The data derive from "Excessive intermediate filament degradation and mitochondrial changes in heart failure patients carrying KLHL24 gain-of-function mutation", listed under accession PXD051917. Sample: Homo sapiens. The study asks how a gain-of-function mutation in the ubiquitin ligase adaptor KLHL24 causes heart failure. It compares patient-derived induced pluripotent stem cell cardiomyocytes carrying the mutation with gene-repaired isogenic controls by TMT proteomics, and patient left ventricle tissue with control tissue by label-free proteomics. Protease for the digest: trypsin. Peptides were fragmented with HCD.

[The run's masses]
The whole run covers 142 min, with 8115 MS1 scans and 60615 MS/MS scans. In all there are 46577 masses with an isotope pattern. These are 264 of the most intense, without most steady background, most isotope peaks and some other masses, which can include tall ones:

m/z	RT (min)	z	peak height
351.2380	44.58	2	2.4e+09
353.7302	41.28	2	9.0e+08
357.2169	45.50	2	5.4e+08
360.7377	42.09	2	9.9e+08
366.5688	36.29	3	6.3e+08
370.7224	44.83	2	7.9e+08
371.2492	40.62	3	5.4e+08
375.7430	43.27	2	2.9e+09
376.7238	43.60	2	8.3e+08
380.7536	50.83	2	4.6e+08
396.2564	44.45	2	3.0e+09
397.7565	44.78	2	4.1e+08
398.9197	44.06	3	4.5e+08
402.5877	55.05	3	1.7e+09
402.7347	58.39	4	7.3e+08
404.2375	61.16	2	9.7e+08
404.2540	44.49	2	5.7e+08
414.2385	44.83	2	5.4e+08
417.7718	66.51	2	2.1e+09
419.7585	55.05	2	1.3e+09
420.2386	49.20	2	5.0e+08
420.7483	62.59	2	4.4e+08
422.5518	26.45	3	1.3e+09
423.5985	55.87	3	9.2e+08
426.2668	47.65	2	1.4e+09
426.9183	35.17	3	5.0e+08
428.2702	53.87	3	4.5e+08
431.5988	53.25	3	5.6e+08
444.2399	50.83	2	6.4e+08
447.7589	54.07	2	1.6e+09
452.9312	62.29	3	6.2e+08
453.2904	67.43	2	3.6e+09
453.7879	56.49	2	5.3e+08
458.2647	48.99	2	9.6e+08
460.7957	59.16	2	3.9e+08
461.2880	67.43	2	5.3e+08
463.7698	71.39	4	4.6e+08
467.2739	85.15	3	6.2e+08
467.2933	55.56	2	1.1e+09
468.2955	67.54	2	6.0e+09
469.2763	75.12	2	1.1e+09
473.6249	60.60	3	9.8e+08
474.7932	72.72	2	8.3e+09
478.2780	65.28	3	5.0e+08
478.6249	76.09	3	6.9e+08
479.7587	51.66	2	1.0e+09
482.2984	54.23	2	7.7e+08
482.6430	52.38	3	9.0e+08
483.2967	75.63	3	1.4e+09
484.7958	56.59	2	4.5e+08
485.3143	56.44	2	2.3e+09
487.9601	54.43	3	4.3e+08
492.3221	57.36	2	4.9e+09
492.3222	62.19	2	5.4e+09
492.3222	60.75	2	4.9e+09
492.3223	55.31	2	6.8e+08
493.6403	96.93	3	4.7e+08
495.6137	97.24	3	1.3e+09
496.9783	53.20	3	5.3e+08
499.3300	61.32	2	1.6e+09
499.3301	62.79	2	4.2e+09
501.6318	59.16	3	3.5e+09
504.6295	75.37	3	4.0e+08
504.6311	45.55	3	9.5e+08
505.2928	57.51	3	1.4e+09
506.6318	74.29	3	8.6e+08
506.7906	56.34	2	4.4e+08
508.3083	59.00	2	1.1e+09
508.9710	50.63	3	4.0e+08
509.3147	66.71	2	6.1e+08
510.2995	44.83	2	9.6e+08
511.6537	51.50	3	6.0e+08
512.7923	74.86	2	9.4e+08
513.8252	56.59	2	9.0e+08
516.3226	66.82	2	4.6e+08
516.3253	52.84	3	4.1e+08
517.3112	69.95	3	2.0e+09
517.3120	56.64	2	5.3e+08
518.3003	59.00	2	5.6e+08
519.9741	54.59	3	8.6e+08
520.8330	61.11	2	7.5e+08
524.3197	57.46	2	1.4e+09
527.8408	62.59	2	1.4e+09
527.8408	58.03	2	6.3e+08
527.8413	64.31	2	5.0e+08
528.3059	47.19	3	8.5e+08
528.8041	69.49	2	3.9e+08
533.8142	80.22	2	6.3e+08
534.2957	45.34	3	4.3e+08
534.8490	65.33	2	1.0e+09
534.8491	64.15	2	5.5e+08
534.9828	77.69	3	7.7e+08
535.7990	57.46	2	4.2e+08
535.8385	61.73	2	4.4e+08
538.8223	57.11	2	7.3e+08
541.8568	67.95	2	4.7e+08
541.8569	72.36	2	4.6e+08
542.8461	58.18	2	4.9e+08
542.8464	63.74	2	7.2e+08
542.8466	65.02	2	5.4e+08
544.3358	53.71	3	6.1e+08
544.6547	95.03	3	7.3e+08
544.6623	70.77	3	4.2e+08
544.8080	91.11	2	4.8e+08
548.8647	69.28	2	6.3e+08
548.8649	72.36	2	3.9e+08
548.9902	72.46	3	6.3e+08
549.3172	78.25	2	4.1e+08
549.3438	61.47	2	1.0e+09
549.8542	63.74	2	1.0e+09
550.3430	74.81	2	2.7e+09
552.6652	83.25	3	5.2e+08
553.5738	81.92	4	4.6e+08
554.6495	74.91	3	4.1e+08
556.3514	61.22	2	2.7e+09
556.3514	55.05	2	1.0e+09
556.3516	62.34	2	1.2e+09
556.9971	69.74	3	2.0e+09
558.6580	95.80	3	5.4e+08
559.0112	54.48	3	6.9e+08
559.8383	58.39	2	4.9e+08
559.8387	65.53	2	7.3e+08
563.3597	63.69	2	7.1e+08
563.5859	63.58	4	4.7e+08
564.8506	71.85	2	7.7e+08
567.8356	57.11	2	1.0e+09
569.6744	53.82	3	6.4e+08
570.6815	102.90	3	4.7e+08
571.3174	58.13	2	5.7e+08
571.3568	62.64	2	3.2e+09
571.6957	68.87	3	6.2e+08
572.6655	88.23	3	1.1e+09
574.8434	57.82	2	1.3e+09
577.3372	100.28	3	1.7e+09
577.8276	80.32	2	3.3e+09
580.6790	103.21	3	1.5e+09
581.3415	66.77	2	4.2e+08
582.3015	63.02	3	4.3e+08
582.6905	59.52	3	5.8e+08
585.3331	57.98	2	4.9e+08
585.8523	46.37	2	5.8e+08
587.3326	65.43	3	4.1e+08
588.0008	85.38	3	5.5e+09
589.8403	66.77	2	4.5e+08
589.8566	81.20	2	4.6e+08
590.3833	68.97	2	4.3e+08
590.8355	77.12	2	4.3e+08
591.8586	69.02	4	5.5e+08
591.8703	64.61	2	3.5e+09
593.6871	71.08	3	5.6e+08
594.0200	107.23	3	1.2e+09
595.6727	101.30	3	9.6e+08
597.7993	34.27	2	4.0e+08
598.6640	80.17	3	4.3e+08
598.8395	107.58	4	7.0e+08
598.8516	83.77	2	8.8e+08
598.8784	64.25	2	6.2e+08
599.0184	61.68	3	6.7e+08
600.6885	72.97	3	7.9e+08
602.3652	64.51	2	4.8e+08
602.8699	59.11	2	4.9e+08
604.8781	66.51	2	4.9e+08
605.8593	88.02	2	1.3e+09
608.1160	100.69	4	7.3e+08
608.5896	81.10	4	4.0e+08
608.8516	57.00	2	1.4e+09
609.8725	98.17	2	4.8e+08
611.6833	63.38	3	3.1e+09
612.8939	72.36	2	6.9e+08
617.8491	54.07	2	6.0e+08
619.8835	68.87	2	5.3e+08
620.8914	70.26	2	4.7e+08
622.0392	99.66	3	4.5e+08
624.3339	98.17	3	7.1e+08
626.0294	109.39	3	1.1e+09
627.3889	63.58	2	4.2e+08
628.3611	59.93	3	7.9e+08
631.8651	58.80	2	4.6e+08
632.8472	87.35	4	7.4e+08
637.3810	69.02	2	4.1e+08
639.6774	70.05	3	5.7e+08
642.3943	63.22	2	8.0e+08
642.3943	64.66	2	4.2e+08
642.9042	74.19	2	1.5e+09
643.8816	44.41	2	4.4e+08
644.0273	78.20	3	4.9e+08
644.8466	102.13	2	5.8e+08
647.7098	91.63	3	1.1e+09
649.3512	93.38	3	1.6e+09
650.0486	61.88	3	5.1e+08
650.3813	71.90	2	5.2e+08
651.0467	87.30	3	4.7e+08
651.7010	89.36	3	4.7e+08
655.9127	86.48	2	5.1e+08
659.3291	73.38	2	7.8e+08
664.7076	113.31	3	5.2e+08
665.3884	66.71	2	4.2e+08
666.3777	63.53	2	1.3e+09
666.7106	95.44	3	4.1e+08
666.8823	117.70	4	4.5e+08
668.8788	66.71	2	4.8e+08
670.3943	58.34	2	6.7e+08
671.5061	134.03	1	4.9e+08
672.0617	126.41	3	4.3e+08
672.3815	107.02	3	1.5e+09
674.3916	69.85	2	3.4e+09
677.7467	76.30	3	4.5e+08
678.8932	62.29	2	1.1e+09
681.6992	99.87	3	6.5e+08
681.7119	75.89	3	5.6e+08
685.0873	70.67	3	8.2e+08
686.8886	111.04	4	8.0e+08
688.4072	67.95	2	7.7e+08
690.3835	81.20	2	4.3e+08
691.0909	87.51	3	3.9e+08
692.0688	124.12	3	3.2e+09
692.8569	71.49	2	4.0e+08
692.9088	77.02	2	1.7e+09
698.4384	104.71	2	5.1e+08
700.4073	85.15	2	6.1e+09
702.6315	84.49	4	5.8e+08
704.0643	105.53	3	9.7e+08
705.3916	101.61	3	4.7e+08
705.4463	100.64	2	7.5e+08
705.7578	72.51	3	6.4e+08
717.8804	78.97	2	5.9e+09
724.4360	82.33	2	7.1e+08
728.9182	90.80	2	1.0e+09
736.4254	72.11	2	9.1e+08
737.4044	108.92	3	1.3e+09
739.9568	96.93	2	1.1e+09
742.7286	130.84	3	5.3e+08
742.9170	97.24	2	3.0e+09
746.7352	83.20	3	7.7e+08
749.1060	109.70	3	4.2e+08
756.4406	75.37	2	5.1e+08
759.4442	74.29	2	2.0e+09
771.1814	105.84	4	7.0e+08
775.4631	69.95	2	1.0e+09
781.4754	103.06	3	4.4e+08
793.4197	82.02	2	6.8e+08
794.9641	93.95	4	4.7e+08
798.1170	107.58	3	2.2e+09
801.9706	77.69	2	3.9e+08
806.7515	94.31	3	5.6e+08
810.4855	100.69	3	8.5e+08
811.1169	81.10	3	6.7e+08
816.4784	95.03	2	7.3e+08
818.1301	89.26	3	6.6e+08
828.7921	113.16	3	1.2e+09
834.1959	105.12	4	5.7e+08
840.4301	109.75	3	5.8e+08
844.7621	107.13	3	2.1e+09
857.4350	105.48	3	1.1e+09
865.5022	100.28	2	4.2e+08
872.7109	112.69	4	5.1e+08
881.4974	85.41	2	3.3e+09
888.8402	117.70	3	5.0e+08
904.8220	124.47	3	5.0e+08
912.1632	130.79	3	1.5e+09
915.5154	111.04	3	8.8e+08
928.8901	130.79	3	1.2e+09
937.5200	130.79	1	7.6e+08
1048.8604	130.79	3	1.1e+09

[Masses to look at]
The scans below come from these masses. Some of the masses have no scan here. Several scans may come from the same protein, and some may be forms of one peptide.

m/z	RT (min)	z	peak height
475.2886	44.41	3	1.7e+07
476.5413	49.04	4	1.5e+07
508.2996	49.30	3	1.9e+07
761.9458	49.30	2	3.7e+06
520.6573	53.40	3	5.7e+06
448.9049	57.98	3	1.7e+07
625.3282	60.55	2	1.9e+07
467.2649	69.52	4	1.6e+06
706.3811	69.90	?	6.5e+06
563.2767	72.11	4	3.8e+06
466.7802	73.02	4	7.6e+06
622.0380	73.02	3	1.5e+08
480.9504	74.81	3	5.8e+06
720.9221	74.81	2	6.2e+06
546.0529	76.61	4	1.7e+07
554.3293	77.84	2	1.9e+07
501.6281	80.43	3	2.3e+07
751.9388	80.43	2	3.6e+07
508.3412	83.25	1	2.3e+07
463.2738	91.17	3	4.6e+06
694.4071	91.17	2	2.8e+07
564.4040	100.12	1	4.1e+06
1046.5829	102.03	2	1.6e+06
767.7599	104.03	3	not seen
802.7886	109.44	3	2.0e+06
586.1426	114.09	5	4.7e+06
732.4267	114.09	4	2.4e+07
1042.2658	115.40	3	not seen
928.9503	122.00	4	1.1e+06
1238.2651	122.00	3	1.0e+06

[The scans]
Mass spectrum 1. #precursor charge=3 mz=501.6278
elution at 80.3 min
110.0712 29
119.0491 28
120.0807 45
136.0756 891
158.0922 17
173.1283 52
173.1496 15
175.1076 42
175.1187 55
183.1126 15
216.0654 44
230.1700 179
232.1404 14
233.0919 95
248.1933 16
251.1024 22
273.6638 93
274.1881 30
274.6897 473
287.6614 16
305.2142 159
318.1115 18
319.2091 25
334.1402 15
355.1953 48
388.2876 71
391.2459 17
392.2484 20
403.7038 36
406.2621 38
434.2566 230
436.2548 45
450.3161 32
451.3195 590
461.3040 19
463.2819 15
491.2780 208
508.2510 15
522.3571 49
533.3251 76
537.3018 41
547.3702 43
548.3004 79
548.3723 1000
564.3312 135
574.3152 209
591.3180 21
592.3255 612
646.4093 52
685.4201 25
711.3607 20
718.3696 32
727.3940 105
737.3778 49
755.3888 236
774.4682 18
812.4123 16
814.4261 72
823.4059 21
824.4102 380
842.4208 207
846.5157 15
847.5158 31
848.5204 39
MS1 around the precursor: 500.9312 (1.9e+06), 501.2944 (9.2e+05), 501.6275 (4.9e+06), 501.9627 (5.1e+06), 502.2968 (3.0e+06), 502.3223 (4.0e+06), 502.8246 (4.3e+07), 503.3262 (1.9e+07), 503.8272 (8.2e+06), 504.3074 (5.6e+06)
Peaks accounted for:
451.3195  y1 +K(+304.21)
548.3723  y2 +P
274.6897  y2^2+
434.2566  b1 +(+304.21)-E
491.2780  b2 +G
592.3255  b3 +T
755.3888  b4 +Y
842.4208  b5 +S
574.3152  b3-H2O
737.3778  b4-H2O
824.4102  b5-H2O
406.2621  a1
463.2819  a2
564.3312  a3
727.3940  a4
814.4261  a5
233.0919  int YS-H2O
251.1024  int YS
136.0756  Imm-Y
305.2142  tag ion
Candidate peptides:
- (+304.21)-EGTYSLPK(+304.21) 0.99
From: Ganglioside GM2 activator (GM2A, P17900)

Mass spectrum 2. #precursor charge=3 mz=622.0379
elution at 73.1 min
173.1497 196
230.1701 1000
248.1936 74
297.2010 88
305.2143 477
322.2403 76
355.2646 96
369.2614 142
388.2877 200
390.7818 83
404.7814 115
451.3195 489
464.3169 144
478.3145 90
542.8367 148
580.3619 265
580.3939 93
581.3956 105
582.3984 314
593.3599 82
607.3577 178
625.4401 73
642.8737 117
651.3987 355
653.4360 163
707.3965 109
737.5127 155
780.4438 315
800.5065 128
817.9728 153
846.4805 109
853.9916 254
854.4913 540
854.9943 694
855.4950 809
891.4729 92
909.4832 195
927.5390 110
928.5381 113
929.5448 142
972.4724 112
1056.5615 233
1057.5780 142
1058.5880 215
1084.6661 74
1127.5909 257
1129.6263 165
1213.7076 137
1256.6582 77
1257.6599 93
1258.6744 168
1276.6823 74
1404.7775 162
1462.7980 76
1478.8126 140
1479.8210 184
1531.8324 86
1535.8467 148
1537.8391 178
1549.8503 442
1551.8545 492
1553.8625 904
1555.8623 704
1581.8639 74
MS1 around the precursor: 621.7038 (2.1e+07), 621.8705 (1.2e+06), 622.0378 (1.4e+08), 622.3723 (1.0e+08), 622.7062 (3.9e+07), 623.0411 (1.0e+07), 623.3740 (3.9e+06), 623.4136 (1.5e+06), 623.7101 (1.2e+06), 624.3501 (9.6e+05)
Peaks accounted for:
451.3195  y1 +K(+304.21)
580.3619  y2 +E
651.3987  y3 +A
780.4438  y4 +E
909.4832  y5 +E
1056.5615  y6 +F
1127.5909  y7 +A
737.5127  b1 +(+304.21)-K(+304.21)
369.2614  b1^2+
404.7814  b2^2+ +A
478.3145  b3^2+ +F
1084.6661  b4 +E
542.8367  b4^2+
1213.7076  b5 +E
607.3577  b5^2+
642.8737  b6^2+ +A
707.3965  b7^2+ +E
891.4729  y5-H2O
305.2143  tag ion
Candidate peptides:
- (+304.21)-K(+304.21)AFEEAEK(+304.21) 0.99
From: Transitional endoplasmic reticulum ATPase (VCP, P55072)

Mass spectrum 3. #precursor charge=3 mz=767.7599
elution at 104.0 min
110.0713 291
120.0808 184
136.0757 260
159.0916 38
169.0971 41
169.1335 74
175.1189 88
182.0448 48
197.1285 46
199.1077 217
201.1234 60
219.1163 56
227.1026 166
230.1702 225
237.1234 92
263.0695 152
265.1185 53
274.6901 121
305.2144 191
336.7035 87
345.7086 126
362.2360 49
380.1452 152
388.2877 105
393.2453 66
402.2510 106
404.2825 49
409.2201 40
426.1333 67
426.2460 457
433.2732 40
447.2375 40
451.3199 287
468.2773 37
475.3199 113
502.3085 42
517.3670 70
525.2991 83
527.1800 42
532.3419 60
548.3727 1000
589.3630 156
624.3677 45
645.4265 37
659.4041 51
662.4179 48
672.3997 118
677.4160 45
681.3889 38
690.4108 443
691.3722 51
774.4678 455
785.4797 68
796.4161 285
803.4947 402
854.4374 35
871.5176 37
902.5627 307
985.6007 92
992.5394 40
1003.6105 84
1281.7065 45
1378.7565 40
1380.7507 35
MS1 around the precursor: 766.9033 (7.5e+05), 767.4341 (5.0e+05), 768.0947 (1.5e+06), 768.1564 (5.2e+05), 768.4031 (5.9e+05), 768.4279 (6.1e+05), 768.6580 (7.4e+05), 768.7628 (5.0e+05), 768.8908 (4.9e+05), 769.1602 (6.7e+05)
Peaks accounted for:
451.3199  y1 +K(+304.21)
548.3727  y2 +P
274.6901  y2^2+
677.4160  y3 +E
774.4678  y4 +P
362.2360  b1 +(+304.21)-G
475.3199  b2 +I
589.3630  b3 +N
690.4108  b4 +T
803.4947  b5 +L
902.5627  b6 +V
1003.6105  b7 +T
1281.7065  b9 +YD
659.4041  y3-H2O
672.3997  b4-H2O
785.4797  b5-H2O
985.6007  b7-H2O
662.4179  a4
169.1335  int VP-CO
197.1285  int VP
199.1077  int PE-CO
201.1234  int VT
227.1026  int PE
237.1234  int TY-CO
263.0695  int DM(+15.99)
265.1185  int TY
380.1452  int TYD
426.1333  int YDM(+15.99)
527.1800  int TYDM(+15.99)
136.0757  Imm-Y
305.2144  tag ion
Candidate peptides:
- (+304.21)-GINTLVTYDM(+15.99)VPEPK(+304.21) 0.99
From: Cytochrome c oxidase subunit 5A, mitochondrial (COX5A, P20674)

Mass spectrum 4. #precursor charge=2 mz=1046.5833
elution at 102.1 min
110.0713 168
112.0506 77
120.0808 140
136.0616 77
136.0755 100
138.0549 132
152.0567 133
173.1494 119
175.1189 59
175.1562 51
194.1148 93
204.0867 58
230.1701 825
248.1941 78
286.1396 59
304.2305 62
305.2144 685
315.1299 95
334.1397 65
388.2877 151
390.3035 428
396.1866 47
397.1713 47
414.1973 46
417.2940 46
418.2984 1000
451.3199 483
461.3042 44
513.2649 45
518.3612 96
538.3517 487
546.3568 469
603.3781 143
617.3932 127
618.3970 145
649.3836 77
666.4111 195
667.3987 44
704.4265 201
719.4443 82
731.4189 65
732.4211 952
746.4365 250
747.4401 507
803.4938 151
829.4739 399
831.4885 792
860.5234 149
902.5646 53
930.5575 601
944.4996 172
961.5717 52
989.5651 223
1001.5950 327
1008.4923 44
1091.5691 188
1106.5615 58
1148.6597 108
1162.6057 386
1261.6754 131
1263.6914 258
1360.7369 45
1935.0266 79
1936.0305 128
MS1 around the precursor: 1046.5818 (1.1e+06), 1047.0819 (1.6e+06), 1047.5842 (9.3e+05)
Peaks accounted for:
451.3199  y1 +K(+304.21)
538.3517  y2 +S
666.4111  y3 +Q
829.4739  y4 +Y
944.4996  y5 +D
1091.5691  y6 +F
1162.6057  y7 +A
1261.6754  y8 +V
1360.7369  y9 +V
418.2984  b1 +(+304.21)-L
546.3568  b2 +Q
603.3781  b3 +G
732.4211  b4 +E
831.4885  b5 +V
930.5575  b6 +V
1001.5950  b7 +A
1148.6597  b8 +F
1263.6914  b9 +D
649.3836  y3-NH3
390.3035  a1
518.3612  a2
704.4265  a4
803.4938  a5
902.5646  a6
286.1396  int GEV
315.1299  int QGE
334.1397  int AFD
414.1973  int QGEV
120.0808  Imm-F
136.0755  Imm-Y
305.2144  tag ion
Candidate peptides:
- (+304.21)-LQGEVVAFDYQSK(+304.21) 0.99
From: Protein LSM12 (LSM12, Q3MHD2)

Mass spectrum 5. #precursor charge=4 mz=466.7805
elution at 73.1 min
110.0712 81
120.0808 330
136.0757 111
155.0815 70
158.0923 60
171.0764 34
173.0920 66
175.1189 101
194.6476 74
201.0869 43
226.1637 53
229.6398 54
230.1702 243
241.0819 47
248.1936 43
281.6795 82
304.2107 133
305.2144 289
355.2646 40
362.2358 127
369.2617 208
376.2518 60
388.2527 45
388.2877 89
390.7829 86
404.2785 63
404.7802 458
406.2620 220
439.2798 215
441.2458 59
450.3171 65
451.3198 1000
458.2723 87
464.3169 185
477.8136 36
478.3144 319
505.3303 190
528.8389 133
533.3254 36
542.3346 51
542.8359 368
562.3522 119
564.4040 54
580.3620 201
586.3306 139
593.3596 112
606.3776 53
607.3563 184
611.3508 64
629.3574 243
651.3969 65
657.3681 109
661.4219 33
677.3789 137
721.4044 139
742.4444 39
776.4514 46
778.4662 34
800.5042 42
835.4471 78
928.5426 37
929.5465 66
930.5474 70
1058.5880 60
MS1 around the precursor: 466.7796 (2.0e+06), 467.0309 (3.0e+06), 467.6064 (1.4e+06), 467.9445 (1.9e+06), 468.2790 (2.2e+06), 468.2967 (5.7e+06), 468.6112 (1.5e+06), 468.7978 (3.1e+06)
The same neutral mass as scan 2, in a different charge state and at about the same time. Shared peaks include that scan's b1^2+, b2^2+, b3^2+, b4^2+, b5^2+, y1, y2 and y3.
Peaks accounted for:
451.3198  y1 +K(+304.21)
226.1637  y1^2+
580.3620  y2 +E
651.3969  y3 +A
369.2617  b1^2+ +(+304.21)-K(+304.21)
404.7802  b2^2+ +A
478.3144  b3^2+ +F
542.8359  b4^2+ +E
607.3563  b5^2+ +E
562.3522  y2-H2O
281.6795  y2-H2O^2+
173.0920  int EA-CO
201.0869  int EA
120.0808  Imm-F
305.2144  tag ion
Candidate peptides:
- (+304.21)-K(+304.21)AFEEAEK(+304.21) 0.99
From: Transitional endoplasmic reticulum ATPase (VCP, P55072)

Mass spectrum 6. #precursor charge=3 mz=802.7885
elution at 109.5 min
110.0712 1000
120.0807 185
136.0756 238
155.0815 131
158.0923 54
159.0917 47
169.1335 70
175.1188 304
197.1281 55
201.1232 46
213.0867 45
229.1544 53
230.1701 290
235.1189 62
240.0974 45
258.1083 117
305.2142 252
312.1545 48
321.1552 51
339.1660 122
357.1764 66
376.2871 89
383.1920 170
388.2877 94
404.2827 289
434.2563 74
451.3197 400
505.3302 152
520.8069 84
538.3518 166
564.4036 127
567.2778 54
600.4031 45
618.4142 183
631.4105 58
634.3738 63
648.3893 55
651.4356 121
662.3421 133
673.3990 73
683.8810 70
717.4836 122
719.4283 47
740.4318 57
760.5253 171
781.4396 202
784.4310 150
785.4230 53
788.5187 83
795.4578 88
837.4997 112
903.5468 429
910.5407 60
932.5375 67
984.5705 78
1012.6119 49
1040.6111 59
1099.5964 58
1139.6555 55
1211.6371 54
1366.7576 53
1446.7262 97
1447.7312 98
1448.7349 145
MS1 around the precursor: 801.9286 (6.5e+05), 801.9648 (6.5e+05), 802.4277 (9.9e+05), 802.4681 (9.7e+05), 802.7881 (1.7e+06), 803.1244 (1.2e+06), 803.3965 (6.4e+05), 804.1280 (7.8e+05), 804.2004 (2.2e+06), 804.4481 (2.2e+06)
Peaks accounted for:
451.3197  y1 +K(+304.21)
538.3518  y2 +S
651.4356  y3 +L
837.4997  y5 +GE
984.5705  y6 +F
1099.5964  y7 +D
1366.7576  y10 +PGI
683.8810  y10^2+
404.2827  b1 +(+304.21)-V
505.3302  b2 +T
618.4142  b3 +I
717.4836  b4 +V
788.5187  b5 +A
903.5468  b6 +D
1040.6111  b7 +H
520.8069  b7^2+
600.4031  b3-H2O
376.2871  a1
760.5253  a5
1012.6119  a7
155.0815  int PG
201.1232  int LS
235.1189  int HP
383.1920  int PGID
110.0712  Imm-H
120.0807  Imm-F
305.2142  tag ion
Candidate peptides:
- (+304.21)-VTIVADHPGIDFGELSK(+304.21) 0.99
From: HMG domain-containing protein 4 (HMGXB4, Q9UGU5)

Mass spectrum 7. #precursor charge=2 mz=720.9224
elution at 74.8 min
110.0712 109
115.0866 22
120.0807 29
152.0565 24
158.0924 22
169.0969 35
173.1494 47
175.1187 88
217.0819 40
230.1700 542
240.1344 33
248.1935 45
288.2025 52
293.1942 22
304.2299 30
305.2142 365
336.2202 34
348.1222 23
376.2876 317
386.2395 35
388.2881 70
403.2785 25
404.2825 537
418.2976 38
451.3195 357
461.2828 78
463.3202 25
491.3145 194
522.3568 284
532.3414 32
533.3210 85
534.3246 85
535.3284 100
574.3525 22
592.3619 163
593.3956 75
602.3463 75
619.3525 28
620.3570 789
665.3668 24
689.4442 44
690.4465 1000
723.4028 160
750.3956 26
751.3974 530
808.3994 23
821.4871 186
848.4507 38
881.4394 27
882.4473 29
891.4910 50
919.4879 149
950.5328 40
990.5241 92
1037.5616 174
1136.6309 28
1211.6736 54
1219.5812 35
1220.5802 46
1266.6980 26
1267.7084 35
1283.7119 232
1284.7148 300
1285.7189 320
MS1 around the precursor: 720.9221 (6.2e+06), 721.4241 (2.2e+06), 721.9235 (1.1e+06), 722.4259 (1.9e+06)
Peaks accounted for:
451.3195  y1 +K(+304.21)
522.3568  y2 +A
593.3956  y3 +A
690.4465  y4 +P
821.4871  y5 +M
950.5328  y6 +E
1037.5616  y7 +S
404.2825  b1 +(+304.21)-V
491.3145  b2 +S
620.3570  b3 +E
751.3974  b4 +M
848.4507  b5 +P
919.4879  b6 +A
990.5241  b7 +A
602.3463  b3-H2O
376.2876  a1
463.3202  a2
592.3619  a3
723.4028  a4
891.4910  a6
169.0969  int PA
217.0819  int SE
240.1344  int PAA
348.1222  int SEM
305.2142  tag ion
Candidate peptides:
- (+304.21)-VSEMPAAK(+304.21) 0.99
From: General transcription factor IIF subunit 1 (GTF2F1, P35269)

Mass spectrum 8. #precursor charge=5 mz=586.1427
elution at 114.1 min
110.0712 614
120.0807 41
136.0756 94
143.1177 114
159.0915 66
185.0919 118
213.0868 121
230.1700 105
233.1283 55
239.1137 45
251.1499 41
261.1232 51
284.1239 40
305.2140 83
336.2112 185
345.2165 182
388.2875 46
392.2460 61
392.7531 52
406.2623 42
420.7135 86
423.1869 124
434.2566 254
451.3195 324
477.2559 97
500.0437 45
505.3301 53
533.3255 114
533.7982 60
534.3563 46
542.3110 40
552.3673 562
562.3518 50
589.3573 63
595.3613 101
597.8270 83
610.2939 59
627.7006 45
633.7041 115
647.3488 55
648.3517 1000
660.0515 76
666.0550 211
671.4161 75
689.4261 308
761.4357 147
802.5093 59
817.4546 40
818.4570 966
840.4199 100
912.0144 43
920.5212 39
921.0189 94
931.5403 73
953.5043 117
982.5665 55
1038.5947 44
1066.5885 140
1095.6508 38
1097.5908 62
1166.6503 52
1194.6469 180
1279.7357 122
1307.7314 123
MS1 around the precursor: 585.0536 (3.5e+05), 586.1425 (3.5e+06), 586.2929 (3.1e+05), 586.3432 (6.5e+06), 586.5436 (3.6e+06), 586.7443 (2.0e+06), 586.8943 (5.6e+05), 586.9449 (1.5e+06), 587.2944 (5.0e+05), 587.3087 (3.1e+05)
Peaks accounted for:
451.3195  y1 +K(+304.21)
552.3673  y2 +T
689.4261  y3 +H
345.2165  y3^2+
802.5093  y4 +I
595.3613  y13^3+
633.7041  y14^3+ +D
666.0550  y15^3+ +P
434.2566  b1 +(+304.21)-E
533.3255  b2 +V
648.3517  b3 +D
761.4357  b4 +I
818.4570  b5 +G
931.5403  b6 +I
534.3563  y2-H2O
671.4161  y3-H2O
336.2112  y3-H2O^2+
392.7531  y4-H2O^2+
406.2623  a1
505.3301  a2
185.0919  int PD-CO
213.0868  int PD
239.1137  int HT
251.1499  int IH
284.1239  int PDA
110.0712  Imm-H
305.2140  tag ion
Candidate peptides:
- (+304.21)-EVDIGIPDATGRLEILQIHTK(+304.21) 0.99
From: Transitional endoplasmic reticulum ATPase (VCP, P55072)

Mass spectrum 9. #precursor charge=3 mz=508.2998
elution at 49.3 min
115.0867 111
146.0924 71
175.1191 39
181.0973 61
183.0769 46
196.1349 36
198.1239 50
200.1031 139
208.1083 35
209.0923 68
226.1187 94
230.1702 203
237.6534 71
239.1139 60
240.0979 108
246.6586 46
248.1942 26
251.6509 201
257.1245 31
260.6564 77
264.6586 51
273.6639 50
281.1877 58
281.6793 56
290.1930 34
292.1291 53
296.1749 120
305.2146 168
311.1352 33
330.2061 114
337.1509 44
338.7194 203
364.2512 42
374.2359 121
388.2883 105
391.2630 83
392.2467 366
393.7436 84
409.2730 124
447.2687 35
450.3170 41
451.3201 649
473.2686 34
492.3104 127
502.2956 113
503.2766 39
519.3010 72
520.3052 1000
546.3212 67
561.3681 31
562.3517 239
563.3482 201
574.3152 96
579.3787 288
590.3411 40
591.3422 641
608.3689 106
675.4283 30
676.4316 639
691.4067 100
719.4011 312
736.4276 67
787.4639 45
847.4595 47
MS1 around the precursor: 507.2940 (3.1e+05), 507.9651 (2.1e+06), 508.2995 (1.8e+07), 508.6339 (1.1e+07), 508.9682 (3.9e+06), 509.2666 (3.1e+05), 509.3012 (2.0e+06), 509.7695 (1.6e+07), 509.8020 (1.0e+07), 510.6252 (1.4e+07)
Peaks accounted for:
451.3201  y1 +K(+304.21)
579.3787  y2 +Q
290.1930  y2^2+
676.4316  y3 +P
338.7194  y3^2+
502.2956  y6^2+ +AQQ
392.2467  b1 +(+304.21)-S
520.3052  b2 +Q
591.3422  b3 +A
719.4011  b4 +Q
847.4595  b5 +Q
561.3681  y2-H2O
562.3517  y2-NH3
281.6793  y2-NH3^2+
330.2061  y3-NH3^2+
787.4639  y4-NH3
503.2766  b2-NH3
574.3152  b3-NH3
364.2512  a1
492.3104  a2
563.3482  a3
691.4067  a4
198.1239  int QP-CO
200.1031  int QA
226.1187  int QP
257.1245  int QQ
305.2146  tag ion
Candidate peptides:
- (+304.21)-SQAQQPQK(+304.21) 0.99
From: Protein LSM12 (LSM12, Q3MHD2)

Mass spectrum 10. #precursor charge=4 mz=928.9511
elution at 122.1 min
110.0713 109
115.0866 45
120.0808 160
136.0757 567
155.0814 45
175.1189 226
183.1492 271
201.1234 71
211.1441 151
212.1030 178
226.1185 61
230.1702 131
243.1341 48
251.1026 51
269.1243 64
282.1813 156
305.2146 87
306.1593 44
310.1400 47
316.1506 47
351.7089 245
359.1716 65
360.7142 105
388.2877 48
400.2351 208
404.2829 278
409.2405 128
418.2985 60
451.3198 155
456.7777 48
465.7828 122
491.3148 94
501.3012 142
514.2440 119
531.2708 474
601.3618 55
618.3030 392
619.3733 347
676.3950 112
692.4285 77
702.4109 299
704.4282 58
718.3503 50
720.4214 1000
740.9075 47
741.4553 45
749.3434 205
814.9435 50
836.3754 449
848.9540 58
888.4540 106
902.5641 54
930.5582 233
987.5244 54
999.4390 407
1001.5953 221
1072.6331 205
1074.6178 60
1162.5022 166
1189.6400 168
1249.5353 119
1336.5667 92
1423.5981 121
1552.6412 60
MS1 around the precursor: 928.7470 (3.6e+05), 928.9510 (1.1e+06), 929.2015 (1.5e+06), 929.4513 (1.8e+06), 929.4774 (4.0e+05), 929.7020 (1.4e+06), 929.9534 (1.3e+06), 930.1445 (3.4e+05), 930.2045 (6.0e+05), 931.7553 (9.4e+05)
Peaks accounted for:
175.1189  y1 +R
306.1593  y2 +M
531.2708  y5 +PGA
618.3030  y6 +S
749.3434  y7 +M
836.3754  y8 +S
999.4390  y9 +Y
1162.5022  y10 +Y
1249.5353  y11 +S
1336.5667  y12 +S
1423.5981  y13 +S
1552.6412  y14 +E
404.2829  b1 +(+304.21)-V
491.3148  b2 +S
619.3733  b3 +Q
720.4214  b4 +T
930.5582  b6 +PI
1001.5953  b7 +A
1072.6331  b8 +A
514.2440  y5-NH3
601.3618  b3-H2O
702.4109  b4-H2O
692.4285  a4
902.5641  a6
155.0814  int GP
183.1492  int PI-CO
201.1234  int SL
211.1441  int PI
212.1030  int PN
226.1185  int PGA
243.1341  int LE
251.1026  int SY
269.1243  int GPN
282.1813  int PIA
316.1506  int LSD
359.1716  int PNF
120.0808  Imm-F
136.0757  Imm-Y
305.2146  tag ion
Candidate peptides:
- (+304.21)-VSQTPIAAGTGPNFSLSDLESSSYYSMSPGAMR 0.99
From: Nuclear factor 1 A-type (NFIA, Q12857)

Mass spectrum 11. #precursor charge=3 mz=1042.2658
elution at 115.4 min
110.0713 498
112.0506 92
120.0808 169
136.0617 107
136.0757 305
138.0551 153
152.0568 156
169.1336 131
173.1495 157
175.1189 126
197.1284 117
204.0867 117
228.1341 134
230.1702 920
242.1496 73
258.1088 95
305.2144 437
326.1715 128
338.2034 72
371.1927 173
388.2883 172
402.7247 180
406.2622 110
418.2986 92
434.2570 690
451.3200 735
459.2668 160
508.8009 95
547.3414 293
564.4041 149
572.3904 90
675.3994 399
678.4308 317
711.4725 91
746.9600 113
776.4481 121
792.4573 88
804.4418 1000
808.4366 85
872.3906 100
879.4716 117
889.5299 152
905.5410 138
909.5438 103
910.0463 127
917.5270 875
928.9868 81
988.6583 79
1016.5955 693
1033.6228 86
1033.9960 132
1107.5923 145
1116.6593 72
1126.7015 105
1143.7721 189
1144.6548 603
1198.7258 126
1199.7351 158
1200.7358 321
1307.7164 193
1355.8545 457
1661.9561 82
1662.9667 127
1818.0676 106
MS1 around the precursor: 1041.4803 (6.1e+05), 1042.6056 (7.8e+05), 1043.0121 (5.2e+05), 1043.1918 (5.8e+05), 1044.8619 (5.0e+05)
Peaks accounted for:
451.3200  y1 +K(+304.21)
564.4041  y2 +L
711.4725  y3 +F
1143.7721  y4 +K(+304.21)
572.3904  y4^2+
1355.8545  y6 +PD
678.4308  y6^2+
746.9600  y7^2+ +H
1818.0676  y10 +PVE
909.5438  y10^2+
434.2570  b1 +(+304.21)-E
547.3414  b2 +L
675.3994  b3 +Q
804.4418  b4 +E
917.5270  b5 +L
1016.5955  b6 +V
1144.6548  b7 +Q
1307.7164  b8 +Y
406.2622  a1
776.4481  a4
889.5299  a5
1116.6593  a7
169.1336  int PV-CO
197.1284  int PV
228.1341  int VQ
242.1496  int LQ
258.1088  int QE
326.1715  int PVE
371.1927  int LQE
792.4573  int PDK(+304.21)F
905.5410  int PDK(+304.21)FL
110.0713  Imm-H
120.0808  Imm-F
136.0757  Imm-Y
305.2144  tag ion
910.0463  y10^2+ M+1
Candidate peptides:
- (+304.21)-ELQELVQYPVEHPDK(+304.21)FLK(+304.21) 0.99
From: Transitional endoplasmic reticulum ATPase (VCP, P55072)

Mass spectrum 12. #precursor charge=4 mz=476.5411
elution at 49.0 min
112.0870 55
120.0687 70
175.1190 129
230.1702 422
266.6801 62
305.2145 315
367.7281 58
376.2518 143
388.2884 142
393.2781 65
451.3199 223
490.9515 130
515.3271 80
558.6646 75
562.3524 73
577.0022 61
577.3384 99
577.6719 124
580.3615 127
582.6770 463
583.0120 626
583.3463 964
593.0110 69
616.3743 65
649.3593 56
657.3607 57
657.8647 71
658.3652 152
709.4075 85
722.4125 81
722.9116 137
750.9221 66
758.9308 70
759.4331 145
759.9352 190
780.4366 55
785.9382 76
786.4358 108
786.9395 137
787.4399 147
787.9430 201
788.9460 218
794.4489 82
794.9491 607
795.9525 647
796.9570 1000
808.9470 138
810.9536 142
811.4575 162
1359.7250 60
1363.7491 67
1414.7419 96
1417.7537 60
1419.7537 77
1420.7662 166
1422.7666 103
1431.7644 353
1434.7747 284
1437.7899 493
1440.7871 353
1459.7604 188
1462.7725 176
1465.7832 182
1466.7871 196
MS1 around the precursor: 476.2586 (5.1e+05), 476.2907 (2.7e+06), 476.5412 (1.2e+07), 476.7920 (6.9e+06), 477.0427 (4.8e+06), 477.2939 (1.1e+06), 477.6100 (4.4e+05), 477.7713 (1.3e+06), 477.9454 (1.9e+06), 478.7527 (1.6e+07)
Peaks accounted for:
451.3199  y1 +K(+304.21)
580.3615  y2 +E
709.4075  y3 +E
376.2518  b1 +(+304.21)-A
266.6801  b2^2+ +R
562.3524  y2-H2O
515.3271  b2-NH3
616.3743  b3-NH3
112.0870  Imm-R-NH3
305.2145  tag ion
Candidate peptides:
- (+304.21)-ARTEK(+304.21)EEK(+304.21) 0.90
From: Protein LSM12 (LSM12, Q3MHD2)

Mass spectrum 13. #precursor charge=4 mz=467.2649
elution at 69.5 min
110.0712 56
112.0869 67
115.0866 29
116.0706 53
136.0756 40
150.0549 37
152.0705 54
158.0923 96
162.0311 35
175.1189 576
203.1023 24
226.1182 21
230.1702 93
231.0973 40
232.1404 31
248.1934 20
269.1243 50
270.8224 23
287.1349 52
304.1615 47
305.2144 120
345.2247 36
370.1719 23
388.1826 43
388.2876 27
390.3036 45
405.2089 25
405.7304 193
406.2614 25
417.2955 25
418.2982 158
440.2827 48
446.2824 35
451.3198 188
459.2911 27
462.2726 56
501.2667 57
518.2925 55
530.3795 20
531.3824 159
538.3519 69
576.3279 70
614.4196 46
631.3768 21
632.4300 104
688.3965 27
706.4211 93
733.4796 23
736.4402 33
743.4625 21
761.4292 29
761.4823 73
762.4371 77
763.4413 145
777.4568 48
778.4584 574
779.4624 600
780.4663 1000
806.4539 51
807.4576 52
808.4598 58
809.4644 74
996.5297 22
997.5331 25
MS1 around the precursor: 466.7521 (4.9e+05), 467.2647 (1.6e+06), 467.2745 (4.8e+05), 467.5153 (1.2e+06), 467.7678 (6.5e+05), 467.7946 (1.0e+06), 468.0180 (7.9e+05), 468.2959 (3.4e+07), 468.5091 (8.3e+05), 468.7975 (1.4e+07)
Peaks accounted for: nothing assigned
Candidate peptides: none found

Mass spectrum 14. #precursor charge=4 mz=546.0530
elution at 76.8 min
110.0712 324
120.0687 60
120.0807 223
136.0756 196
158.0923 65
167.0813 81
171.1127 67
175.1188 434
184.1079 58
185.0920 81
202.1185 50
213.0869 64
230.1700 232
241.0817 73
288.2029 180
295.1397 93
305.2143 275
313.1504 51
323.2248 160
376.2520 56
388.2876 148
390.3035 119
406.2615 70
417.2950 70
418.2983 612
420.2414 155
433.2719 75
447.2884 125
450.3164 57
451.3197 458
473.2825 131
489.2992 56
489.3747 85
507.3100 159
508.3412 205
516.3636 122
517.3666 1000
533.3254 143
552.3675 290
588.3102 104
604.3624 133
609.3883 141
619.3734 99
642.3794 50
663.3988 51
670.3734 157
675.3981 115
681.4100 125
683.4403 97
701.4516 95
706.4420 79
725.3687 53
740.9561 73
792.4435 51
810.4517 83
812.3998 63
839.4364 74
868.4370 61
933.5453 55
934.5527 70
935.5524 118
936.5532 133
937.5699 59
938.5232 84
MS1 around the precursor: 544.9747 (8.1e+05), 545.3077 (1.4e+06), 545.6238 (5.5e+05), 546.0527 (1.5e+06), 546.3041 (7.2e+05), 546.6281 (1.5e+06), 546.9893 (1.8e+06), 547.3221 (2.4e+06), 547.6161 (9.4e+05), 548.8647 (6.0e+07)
Peaks accounted for:
175.1188  y1 +R
473.2825  y4 +QAV
588.3102  y5 +D
725.3687  y6 +H
812.3998  y7 +S
420.2414  b1 +(+304.21)-D
533.3254  b2 +L
604.3624  b3 +A
675.3981  b4 +A
158.0923  y1-NH3
110.0712  Imm-H
120.0807  Imm-F
305.2143  tag ion
Candidate peptides:
- (+304.21)-DLAAFDK(+304.21)SHDQAVR 0.99
From: Leukotriene A-4 hydrolase (LTA4H, P09960)

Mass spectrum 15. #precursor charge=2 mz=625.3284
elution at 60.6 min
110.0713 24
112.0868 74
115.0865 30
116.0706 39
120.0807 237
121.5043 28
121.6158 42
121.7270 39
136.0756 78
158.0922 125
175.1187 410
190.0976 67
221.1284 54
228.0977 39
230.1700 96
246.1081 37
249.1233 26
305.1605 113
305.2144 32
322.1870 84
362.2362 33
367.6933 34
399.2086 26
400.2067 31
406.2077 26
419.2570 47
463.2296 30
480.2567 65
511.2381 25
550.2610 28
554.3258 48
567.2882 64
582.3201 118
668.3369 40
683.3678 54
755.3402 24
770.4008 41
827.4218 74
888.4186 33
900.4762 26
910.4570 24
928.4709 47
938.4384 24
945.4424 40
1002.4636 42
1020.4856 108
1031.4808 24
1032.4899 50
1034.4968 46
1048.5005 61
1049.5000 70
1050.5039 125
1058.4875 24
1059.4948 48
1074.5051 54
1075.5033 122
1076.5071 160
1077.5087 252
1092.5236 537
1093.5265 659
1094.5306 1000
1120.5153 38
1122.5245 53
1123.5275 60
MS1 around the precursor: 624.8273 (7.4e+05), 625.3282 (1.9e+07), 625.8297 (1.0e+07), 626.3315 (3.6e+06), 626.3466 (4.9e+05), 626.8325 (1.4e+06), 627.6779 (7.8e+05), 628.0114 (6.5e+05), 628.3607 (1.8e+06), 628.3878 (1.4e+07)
Peaks accounted for:
175.1187  y1 +R
322.1870  y2 +F
480.2567  y4 +GT
567.2882  y5 +S
668.3369  y6 +T
888.4186  y8 +GY
362.2362  b1 +(+304.21)-G
419.2570  b2 +G
582.3201  b3 +Y
683.3678  b4 +T
770.4008  b5 +S
827.4218  b6 +G
928.4709  b7 +T
158.0922  y1-NH3
305.1605  y2-NH3
406.2077  y3-NH3
463.2296  y4-NH3
550.2610  y5-NH3
910.4570  b7-H2O
554.3258  a3
900.4762  a7
228.0977  int TSG-H2O
246.1081  int TSG
112.0868  Imm-R-NH3
120.0807  Imm-F
136.0756  Imm-Y
305.2144  tag ion
Candidate peptides:
- (+304.21)-GGYTSGTFR 0.99
From: DNA replication licensing factor MCM3 (MCM3, P25205)

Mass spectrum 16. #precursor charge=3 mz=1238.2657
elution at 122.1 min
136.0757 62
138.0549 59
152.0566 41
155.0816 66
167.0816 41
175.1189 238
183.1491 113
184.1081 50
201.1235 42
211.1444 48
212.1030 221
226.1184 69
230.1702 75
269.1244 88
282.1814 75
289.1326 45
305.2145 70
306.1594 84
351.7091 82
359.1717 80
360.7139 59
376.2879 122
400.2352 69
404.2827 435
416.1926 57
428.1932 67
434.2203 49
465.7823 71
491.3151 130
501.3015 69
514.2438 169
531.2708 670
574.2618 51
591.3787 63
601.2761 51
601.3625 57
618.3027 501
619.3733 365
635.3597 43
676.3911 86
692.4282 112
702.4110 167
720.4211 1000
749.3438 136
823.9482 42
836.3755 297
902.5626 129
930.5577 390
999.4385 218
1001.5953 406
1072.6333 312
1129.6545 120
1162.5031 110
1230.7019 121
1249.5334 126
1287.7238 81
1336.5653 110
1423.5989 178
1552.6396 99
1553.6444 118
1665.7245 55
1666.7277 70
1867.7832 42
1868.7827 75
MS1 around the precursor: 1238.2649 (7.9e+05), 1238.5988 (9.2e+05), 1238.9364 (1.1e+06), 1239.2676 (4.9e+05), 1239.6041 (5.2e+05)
Same neutral mass as scan 10, in a different charge state and at about the same time. Shared peaks include scan 10's y7, y8, y9, y10, y11, y12, y13 and y14.
Peaks accounted for:
175.1189  y1 +R
306.1594  y2 +M
434.2203  y4 +GA
531.2708  y5 +P
618.3027  y6 +S
749.3438  y7 +M
836.3755  y8 +S
999.4385  y9 +Y
1162.5031  y10 +Y
1249.5334  y11 +S
1336.5653  y12 +S
1423.5989  y13 +S
1552.6396  y14 +E
1665.7245  y15 +L
1867.7832  y17 +SD
404.2827  b1 +(+304.21)-V
491.3151  b2 +S
619.3733  b3 +Q
720.4211  b4 +T
930.5577  b6 +PI
1001.5953  b7 +A
1072.6333  b8 +A
1129.6545  b9 +G
1230.7019  b10 +T
1287.7238  b11 +G
289.1326  y2-NH3
514.2438  y5-NH3
601.2761  y6-NH3
601.3625  b3-H2O
702.4110  b4-H2O
376.2879  a1
591.3787  a3
692.4282  a4
902.5626  a6
155.0816  int GP
183.1491  int PI-CO
184.1081  int PN-CO
201.1235  int SL
211.1444  int PI
212.1030  int PN
226.1184  int PGA
269.1244  int GPN
282.1814  int PIA
359.1717  int PNF
416.1926  int GPNF
136.0757  Imm-Y
305.2145  tag ion
1553.6444  y14 M+1
1666.7277  y15 M+1
1868.7827  y17 M+1
Candidate peptides:
- (+304.21)-VSQTPIAAGTGPNFSLSDLESSSYYSMSPGAMR 0.99
From: Nuclear factor 1 A-type (NFIA, Q12857)

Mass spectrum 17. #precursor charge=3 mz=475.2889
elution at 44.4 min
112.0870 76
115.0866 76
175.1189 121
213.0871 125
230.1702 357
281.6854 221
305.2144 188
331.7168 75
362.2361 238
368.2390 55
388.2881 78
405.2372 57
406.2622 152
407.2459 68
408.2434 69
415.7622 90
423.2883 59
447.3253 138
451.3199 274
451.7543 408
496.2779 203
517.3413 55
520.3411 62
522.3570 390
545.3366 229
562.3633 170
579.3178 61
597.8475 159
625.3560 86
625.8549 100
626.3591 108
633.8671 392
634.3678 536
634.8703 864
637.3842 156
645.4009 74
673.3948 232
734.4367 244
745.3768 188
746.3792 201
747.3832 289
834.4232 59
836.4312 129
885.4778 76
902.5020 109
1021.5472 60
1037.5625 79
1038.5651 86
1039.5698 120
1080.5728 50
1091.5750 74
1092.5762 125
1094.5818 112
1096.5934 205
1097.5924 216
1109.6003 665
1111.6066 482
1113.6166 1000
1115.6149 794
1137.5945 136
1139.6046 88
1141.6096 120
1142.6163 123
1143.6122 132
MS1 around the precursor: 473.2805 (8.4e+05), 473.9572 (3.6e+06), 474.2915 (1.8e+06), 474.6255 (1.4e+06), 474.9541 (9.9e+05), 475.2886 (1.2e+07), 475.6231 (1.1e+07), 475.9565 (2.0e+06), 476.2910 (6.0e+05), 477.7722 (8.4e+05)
Peaks accounted for:
451.3199  y1 +K(+304.21)
522.3570  y2 +A
637.3842  y3 +D
734.4367  y4 +P
406.2622  b1 +(+304.21)-T
562.3633  b2 +R
281.6854  b2^2+
902.5020  b5 +QPD
451.7543  b5^2+
545.3366  b2-NH3
673.3948  b3-NH3
885.4778  b5-NH3
112.0870  Imm-R-NH3
305.2144  tag ion
Candidate peptides:
- (+304.21)-TRQPDAK(+304.21) 0.99
From: DNA replication licensing factor MCM3 (MCM3, P25205)

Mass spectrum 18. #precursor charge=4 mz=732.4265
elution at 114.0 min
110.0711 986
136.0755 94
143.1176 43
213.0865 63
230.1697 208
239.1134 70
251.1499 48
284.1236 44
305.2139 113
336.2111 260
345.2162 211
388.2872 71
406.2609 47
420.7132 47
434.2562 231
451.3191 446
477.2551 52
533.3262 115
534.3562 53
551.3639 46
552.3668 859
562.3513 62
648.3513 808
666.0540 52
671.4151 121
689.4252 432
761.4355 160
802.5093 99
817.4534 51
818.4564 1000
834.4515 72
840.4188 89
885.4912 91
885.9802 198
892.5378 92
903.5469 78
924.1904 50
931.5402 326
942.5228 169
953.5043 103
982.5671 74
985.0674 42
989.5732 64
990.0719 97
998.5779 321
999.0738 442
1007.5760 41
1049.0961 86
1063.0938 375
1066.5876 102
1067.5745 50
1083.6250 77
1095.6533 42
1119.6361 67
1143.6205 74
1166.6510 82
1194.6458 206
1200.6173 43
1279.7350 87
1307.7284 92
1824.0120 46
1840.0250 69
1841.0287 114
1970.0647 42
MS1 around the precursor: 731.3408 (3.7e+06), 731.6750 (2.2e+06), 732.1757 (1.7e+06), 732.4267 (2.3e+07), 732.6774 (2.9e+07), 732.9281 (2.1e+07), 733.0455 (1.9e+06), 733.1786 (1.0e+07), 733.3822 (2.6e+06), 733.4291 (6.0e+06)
The same neutral mass as scan 8, in a different charge state and at about the same time. Shared peaks include scan 8's b5, b6, y1, y2, y3, y3^2+, y4 and y15^3+.
Peaks accounted for:
451.3191  y1 +K(+304.21)
552.3668  y2 +T
689.4252  y3 +H
345.2162  y3^2+
802.5093  y4 +I
892.5378  y13^2+
998.5779  y15^2+ +PD
666.0540  y15^3+
1083.6250  y17^2+ +GI
434.2562  b1 +(+304.21)-E
533.3262  b2 +V
648.3513  b3 +D
761.4355  b4 +I
818.4564  b5 +G
931.5402  b6 +I
1143.6205  b8 +PD
885.9802  b14^2+
942.5228  b15^2+ +I
1063.0938  b17^2+ +LQ
1119.6361  b18^2+ +I
534.3562  y2-H2O
671.4151  y3-H2O
336.2111  y3-H2O^2+
989.5732  y15-H2O^2+
406.2609  a1
903.5469  a6
213.0865  int PD
239.1134  int HT
251.1499  int IH
284.1236  int PDA
110.0711  Imm-H
305.2139  tag ion
990.0719  y15-H2O^2+ M+1
999.0738  y15^2+ M+1
Candidate peptides:
- (+304.21)-EVDIGIPDATGRLEILQIHTK(+304.21) 0.99
From: Transitional endoplasmic reticulum ATPase (VCP, P55072)

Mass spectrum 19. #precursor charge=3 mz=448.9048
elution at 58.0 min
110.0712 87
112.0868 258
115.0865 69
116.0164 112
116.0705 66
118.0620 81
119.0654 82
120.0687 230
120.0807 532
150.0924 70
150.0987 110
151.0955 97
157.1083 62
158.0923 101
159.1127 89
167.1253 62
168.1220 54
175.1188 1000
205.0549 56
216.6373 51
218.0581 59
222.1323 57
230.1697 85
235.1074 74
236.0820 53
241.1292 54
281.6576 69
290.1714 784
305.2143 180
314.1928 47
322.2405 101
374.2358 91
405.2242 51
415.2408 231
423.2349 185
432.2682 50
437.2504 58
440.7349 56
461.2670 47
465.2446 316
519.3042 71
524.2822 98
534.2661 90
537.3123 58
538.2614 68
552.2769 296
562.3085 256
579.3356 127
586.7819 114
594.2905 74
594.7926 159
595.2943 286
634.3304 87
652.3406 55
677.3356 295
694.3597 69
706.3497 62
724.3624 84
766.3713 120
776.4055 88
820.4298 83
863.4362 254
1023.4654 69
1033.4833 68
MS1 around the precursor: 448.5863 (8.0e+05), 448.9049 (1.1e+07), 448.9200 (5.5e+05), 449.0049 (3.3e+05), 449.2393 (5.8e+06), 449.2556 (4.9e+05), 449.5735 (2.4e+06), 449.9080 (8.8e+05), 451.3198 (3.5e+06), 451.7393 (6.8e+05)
Peaks accounted for:
175.1188  y1 +R
432.2682  y3 +TR
216.6373  y3^2+
579.3356  y4 +F
290.1714  y4^2+
694.3597  y5 +D
440.7349  y7^2+ +SV
465.2446  b1 +(+304.21)-C(+57.02)
552.2769  b2 +S
766.3713  b4 +VD
157.1083  y1-H2O
158.0923  y1-NH3
314.1928  y2-NH3
415.2408  y3-NH3
562.3085  y4-NH3
281.6576  y4-NH3^2+
677.3356  y5-NH3
776.4055  y6-NH3
863.4362  y7-NH3
534.2661  b2-H2O
437.2504  a1
524.2822  a2
405.2242  int FTR
112.0868  Imm-R-NH3
120.0807  Imm-F
305.2143  tag ion
Candidate peptides:
- (+304.21)-C(+57.02)SVDFTRR 0.99
From: Leukotriene A-4 hydrolase (LTA4H, P09960)

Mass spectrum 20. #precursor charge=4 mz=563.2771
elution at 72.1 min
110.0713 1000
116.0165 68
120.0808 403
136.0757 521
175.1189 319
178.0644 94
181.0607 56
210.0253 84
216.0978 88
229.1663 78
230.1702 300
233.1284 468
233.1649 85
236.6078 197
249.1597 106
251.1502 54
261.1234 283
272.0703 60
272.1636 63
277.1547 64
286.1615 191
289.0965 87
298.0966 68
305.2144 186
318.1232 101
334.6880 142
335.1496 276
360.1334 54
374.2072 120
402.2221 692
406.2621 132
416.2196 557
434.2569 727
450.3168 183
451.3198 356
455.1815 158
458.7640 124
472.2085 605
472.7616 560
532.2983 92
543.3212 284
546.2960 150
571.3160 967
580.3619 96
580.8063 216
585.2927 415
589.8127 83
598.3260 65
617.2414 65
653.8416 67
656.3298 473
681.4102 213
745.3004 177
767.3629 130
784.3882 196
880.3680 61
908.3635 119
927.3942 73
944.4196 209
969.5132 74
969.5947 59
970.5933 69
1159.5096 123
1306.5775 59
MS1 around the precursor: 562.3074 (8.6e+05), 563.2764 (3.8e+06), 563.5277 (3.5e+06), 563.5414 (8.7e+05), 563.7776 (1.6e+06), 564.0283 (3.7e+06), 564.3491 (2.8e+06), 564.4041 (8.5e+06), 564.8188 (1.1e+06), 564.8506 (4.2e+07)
Peaks accounted for:
175.1189  y1 +R
335.1496  y2 +C(+57.02)
472.2085  y3 +H
236.6078  y3^2+
585.2927  y4 +I
656.3298  y5 +A
784.3882  y6 +Q
944.4196  y7 +C(+57.02)
1159.5096  y9 +SQ
1306.5775  y10 +F
434.2569  b1 +(+304.21)-E
571.3160  b2 +H
286.1615  b2^2+
334.6880  b3^2+ +P
416.2196  b4^2+ +Y
472.7616  b5^2+ +L
546.2960  b6^2+ +F
589.8127  b7^2+ +S
653.8416  b8^2+ +Q
318.1232  y2-NH3
455.1815  y3-NH3
767.3629  y6-NH3
927.3942  y7-NH3
277.1547  b2-H2O^2+
580.8063  b7-H2O^2+
406.2621  a1
543.3212  a2
216.0978  int SQ
233.1284  int PY-CO
251.1502  int IH
261.1234  int PY
289.0965  int QC(+57.02)
298.0966  int HC(+57.02)
360.1334  int C(+57.02)QA
374.2072  int PYL
110.0713  Imm-H
120.0808  Imm-F
136.0757  Imm-Y
305.2144  tag ion
Candidate peptides:
- (+304.21)-EHPYLFSQC(+57.02)QAIHC(+57.02)R 0.99
From: Leukotriene A-4 hydrolase (LTA4H, P09960)

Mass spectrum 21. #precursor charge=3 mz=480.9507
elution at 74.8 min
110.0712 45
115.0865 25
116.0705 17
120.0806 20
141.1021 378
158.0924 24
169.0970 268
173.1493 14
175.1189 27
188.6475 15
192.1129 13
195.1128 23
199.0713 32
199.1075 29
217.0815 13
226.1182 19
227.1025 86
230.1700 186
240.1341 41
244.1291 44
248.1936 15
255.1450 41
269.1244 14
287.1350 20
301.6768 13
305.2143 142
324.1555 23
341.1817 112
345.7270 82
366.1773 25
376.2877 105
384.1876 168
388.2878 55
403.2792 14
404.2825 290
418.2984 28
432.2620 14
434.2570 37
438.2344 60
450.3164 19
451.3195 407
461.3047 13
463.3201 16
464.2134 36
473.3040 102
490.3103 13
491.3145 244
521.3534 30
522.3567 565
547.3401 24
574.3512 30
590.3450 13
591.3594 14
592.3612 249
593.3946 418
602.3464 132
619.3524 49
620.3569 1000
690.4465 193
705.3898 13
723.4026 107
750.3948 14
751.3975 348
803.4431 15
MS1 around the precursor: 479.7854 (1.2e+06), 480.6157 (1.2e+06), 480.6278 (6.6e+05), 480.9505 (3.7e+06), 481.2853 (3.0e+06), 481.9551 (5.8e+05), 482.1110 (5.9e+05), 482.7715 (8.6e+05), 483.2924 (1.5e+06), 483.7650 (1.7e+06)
Same neutral mass as scan 7, at another charge and at about the same time. The peaks in common include scan 7's b1, b2, b3, b4, y1, y2, y3 and y4.
Peaks accounted for:
451.3195  y1 +K(+304.21)
522.3567  y2 +A
593.3946  y3 +A
690.4465  y4 +P
345.7270  y4^2+
404.2825  b1 +(+304.21)-V
491.3145  b2 +S
620.3569  b3 +E
751.3975  b4 +M
473.3040  b2-H2O
602.3464  b3-H2O
376.2877  a1
463.3201  a2
592.3612  a3
723.4026  a4
141.1021  int PA-CO
169.0970  int PA
199.0713  int SE-H2O
217.0815  int SE
240.1341  int PAA
305.2143  tag ion
Candidate peptides:
- (+304.21)-VSEMPAAK(+304.21) 0.99
From: General transcription factor IIF subunit 1 (GTF2F1, P35269)

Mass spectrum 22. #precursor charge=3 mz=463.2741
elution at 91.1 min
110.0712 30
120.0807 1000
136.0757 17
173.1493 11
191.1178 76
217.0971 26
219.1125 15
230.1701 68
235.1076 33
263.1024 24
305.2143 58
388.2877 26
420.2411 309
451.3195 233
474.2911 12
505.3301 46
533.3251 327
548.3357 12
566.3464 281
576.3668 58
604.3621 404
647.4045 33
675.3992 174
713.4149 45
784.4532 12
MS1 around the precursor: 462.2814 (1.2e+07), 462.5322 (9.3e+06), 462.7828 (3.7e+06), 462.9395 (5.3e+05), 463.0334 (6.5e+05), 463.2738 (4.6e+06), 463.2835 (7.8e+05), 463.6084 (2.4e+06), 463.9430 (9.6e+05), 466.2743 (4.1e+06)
Against scan 14, this peptide measures about 793.38 Da lighter. The peaks in common include scan 14's b1, b2, b3 and b4.
Peaks accounted for:
451.3195  y1 +K(+304.21)
566.3464  y2 +D
713.4149  y3 +F
784.4532  y4 +A
420.2411  b1 +(+304.21)-D
533.3251  b2 +L
604.3621  b3 +A
675.3992  b4 +A
548.3357  y2-H2O
505.3301  a2
576.3668  a3
647.4045  a4
191.1178  int AF-CO
219.1125  int AF
235.1076  int FD-CO
263.1024  int FD
120.0807  Imm-F
305.2143  tag ion
Candidate peptides:
- (+304.21)-DLAAFDK(+304.21) 0.99
From: Leukotriene A-4 hydrolase (LTA4H, P09960)

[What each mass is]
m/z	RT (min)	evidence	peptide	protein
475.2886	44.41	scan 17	(+304.21)-TRQPDAK(+304.21)	MCM3
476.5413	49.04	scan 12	(+304.21)-ARTEK(+304.21)EEK(+304.21)	LSM12
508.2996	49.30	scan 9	(+304.21)-SQAQQPQK(+304.21)	LSM12
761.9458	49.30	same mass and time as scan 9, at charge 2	(+304.21)-SQAQQPQK(+304.21)	LSM12
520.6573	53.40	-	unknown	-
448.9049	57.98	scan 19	(+304.21)-C(+57.02)SVDFTRR	LTA4H
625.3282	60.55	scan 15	(+304.21)-GGYTSGTFR	MCM3
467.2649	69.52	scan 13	unknown	-
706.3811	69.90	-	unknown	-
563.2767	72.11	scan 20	(+304.21)-EHPYLFSQC(+57.02)QAIHC(+57.02)R	LTA4H
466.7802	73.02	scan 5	(+304.21)-K(+304.21)AFEEAEK(+304.21)	VCP
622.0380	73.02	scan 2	(+304.21)-K(+304.21)AFEEAEK(+304.21)	VCP
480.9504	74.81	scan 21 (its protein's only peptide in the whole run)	(+304.21)-VSEMPAAK(+304.21)	GTF2F1 (rests on one peptide)
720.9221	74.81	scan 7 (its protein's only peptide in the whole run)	(+304.21)-VSEMPAAK(+304.21)	GTF2F1 (rests on one peptide)
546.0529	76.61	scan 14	(+304.21)-DLAAFDK(+304.21)SHDQAVR	LTA4H
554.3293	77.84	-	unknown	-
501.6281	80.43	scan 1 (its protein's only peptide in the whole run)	(+304.21)-EGTYSLPK(+304.21)	GM2A (rests on one peptide)
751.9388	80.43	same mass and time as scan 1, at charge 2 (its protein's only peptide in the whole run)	(+304.21)-EGTYSLPK(+304.21)	GM2A (rests on one peptide)
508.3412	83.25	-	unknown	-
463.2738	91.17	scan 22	(+304.21)-DLAAFDK(+304.21)	LTA4H
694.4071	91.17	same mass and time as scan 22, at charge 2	(+304.21)-DLAAFDK(+304.21)	LTA4H
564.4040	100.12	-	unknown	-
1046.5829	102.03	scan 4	(+304.21)-LQGEVVAFDYQSK(+304.21)	LSM12
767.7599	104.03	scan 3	(+304.21)-GINTLVTYDM(+15.99)VPEPK(+304.21)	COX5A
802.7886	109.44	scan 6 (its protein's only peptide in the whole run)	(+304.21)-VTIVADHPGIDFGELSK(+304.21)	HMGXB4 (rests on one peptide)
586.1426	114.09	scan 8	(+304.21)-EVDIGIPDATGRLEILQIHTK(+304.21)	VCP
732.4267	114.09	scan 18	(+304.21)-EVDIGIPDATGRLEILQIHTK(+304.21)	VCP
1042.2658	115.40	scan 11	(+304.21)-ELQELVQYPVEHPDK(+304.21)FLK(+304.21)	VCP
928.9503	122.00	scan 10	(+304.21)-VSQTPIAAGTGPNFSLSDLESSSYYSMSPGAMR	NFIA
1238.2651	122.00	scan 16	(+304.21)-VSQTPIAAGTGPNFSLSDLESSSYYSMSPGAMR	NFIA

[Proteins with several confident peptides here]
- Scans 2, 5, 8, 11 and 18: 3 peptides of Transitional endoplasmic reticulum ATPase (VCP, P55072). These scans cover residues 288-295, 366-386 and 488-505 of its 806 residues.
- Scans 4, 9 and 12: 3 peptides of Protein LSM12 (LSM12, Q3MHD2). These scans cover residues 25-37, 91-98 and 182-189 of its 195 residues.
- Scans 14, 19, 20 and 22: 4 peptides of Leukotriene A-4 hydrolase (LTA4H, P09960). These scans cover residues 26-33, 128-142 and 574-587 of its 611 residues.
- Scans 15 and 17: 2 peptides of DNA replication licensing factor MCM3 (MCM3, P25205). These scans cover residues 249-257 and 694-700 of its 808 residues.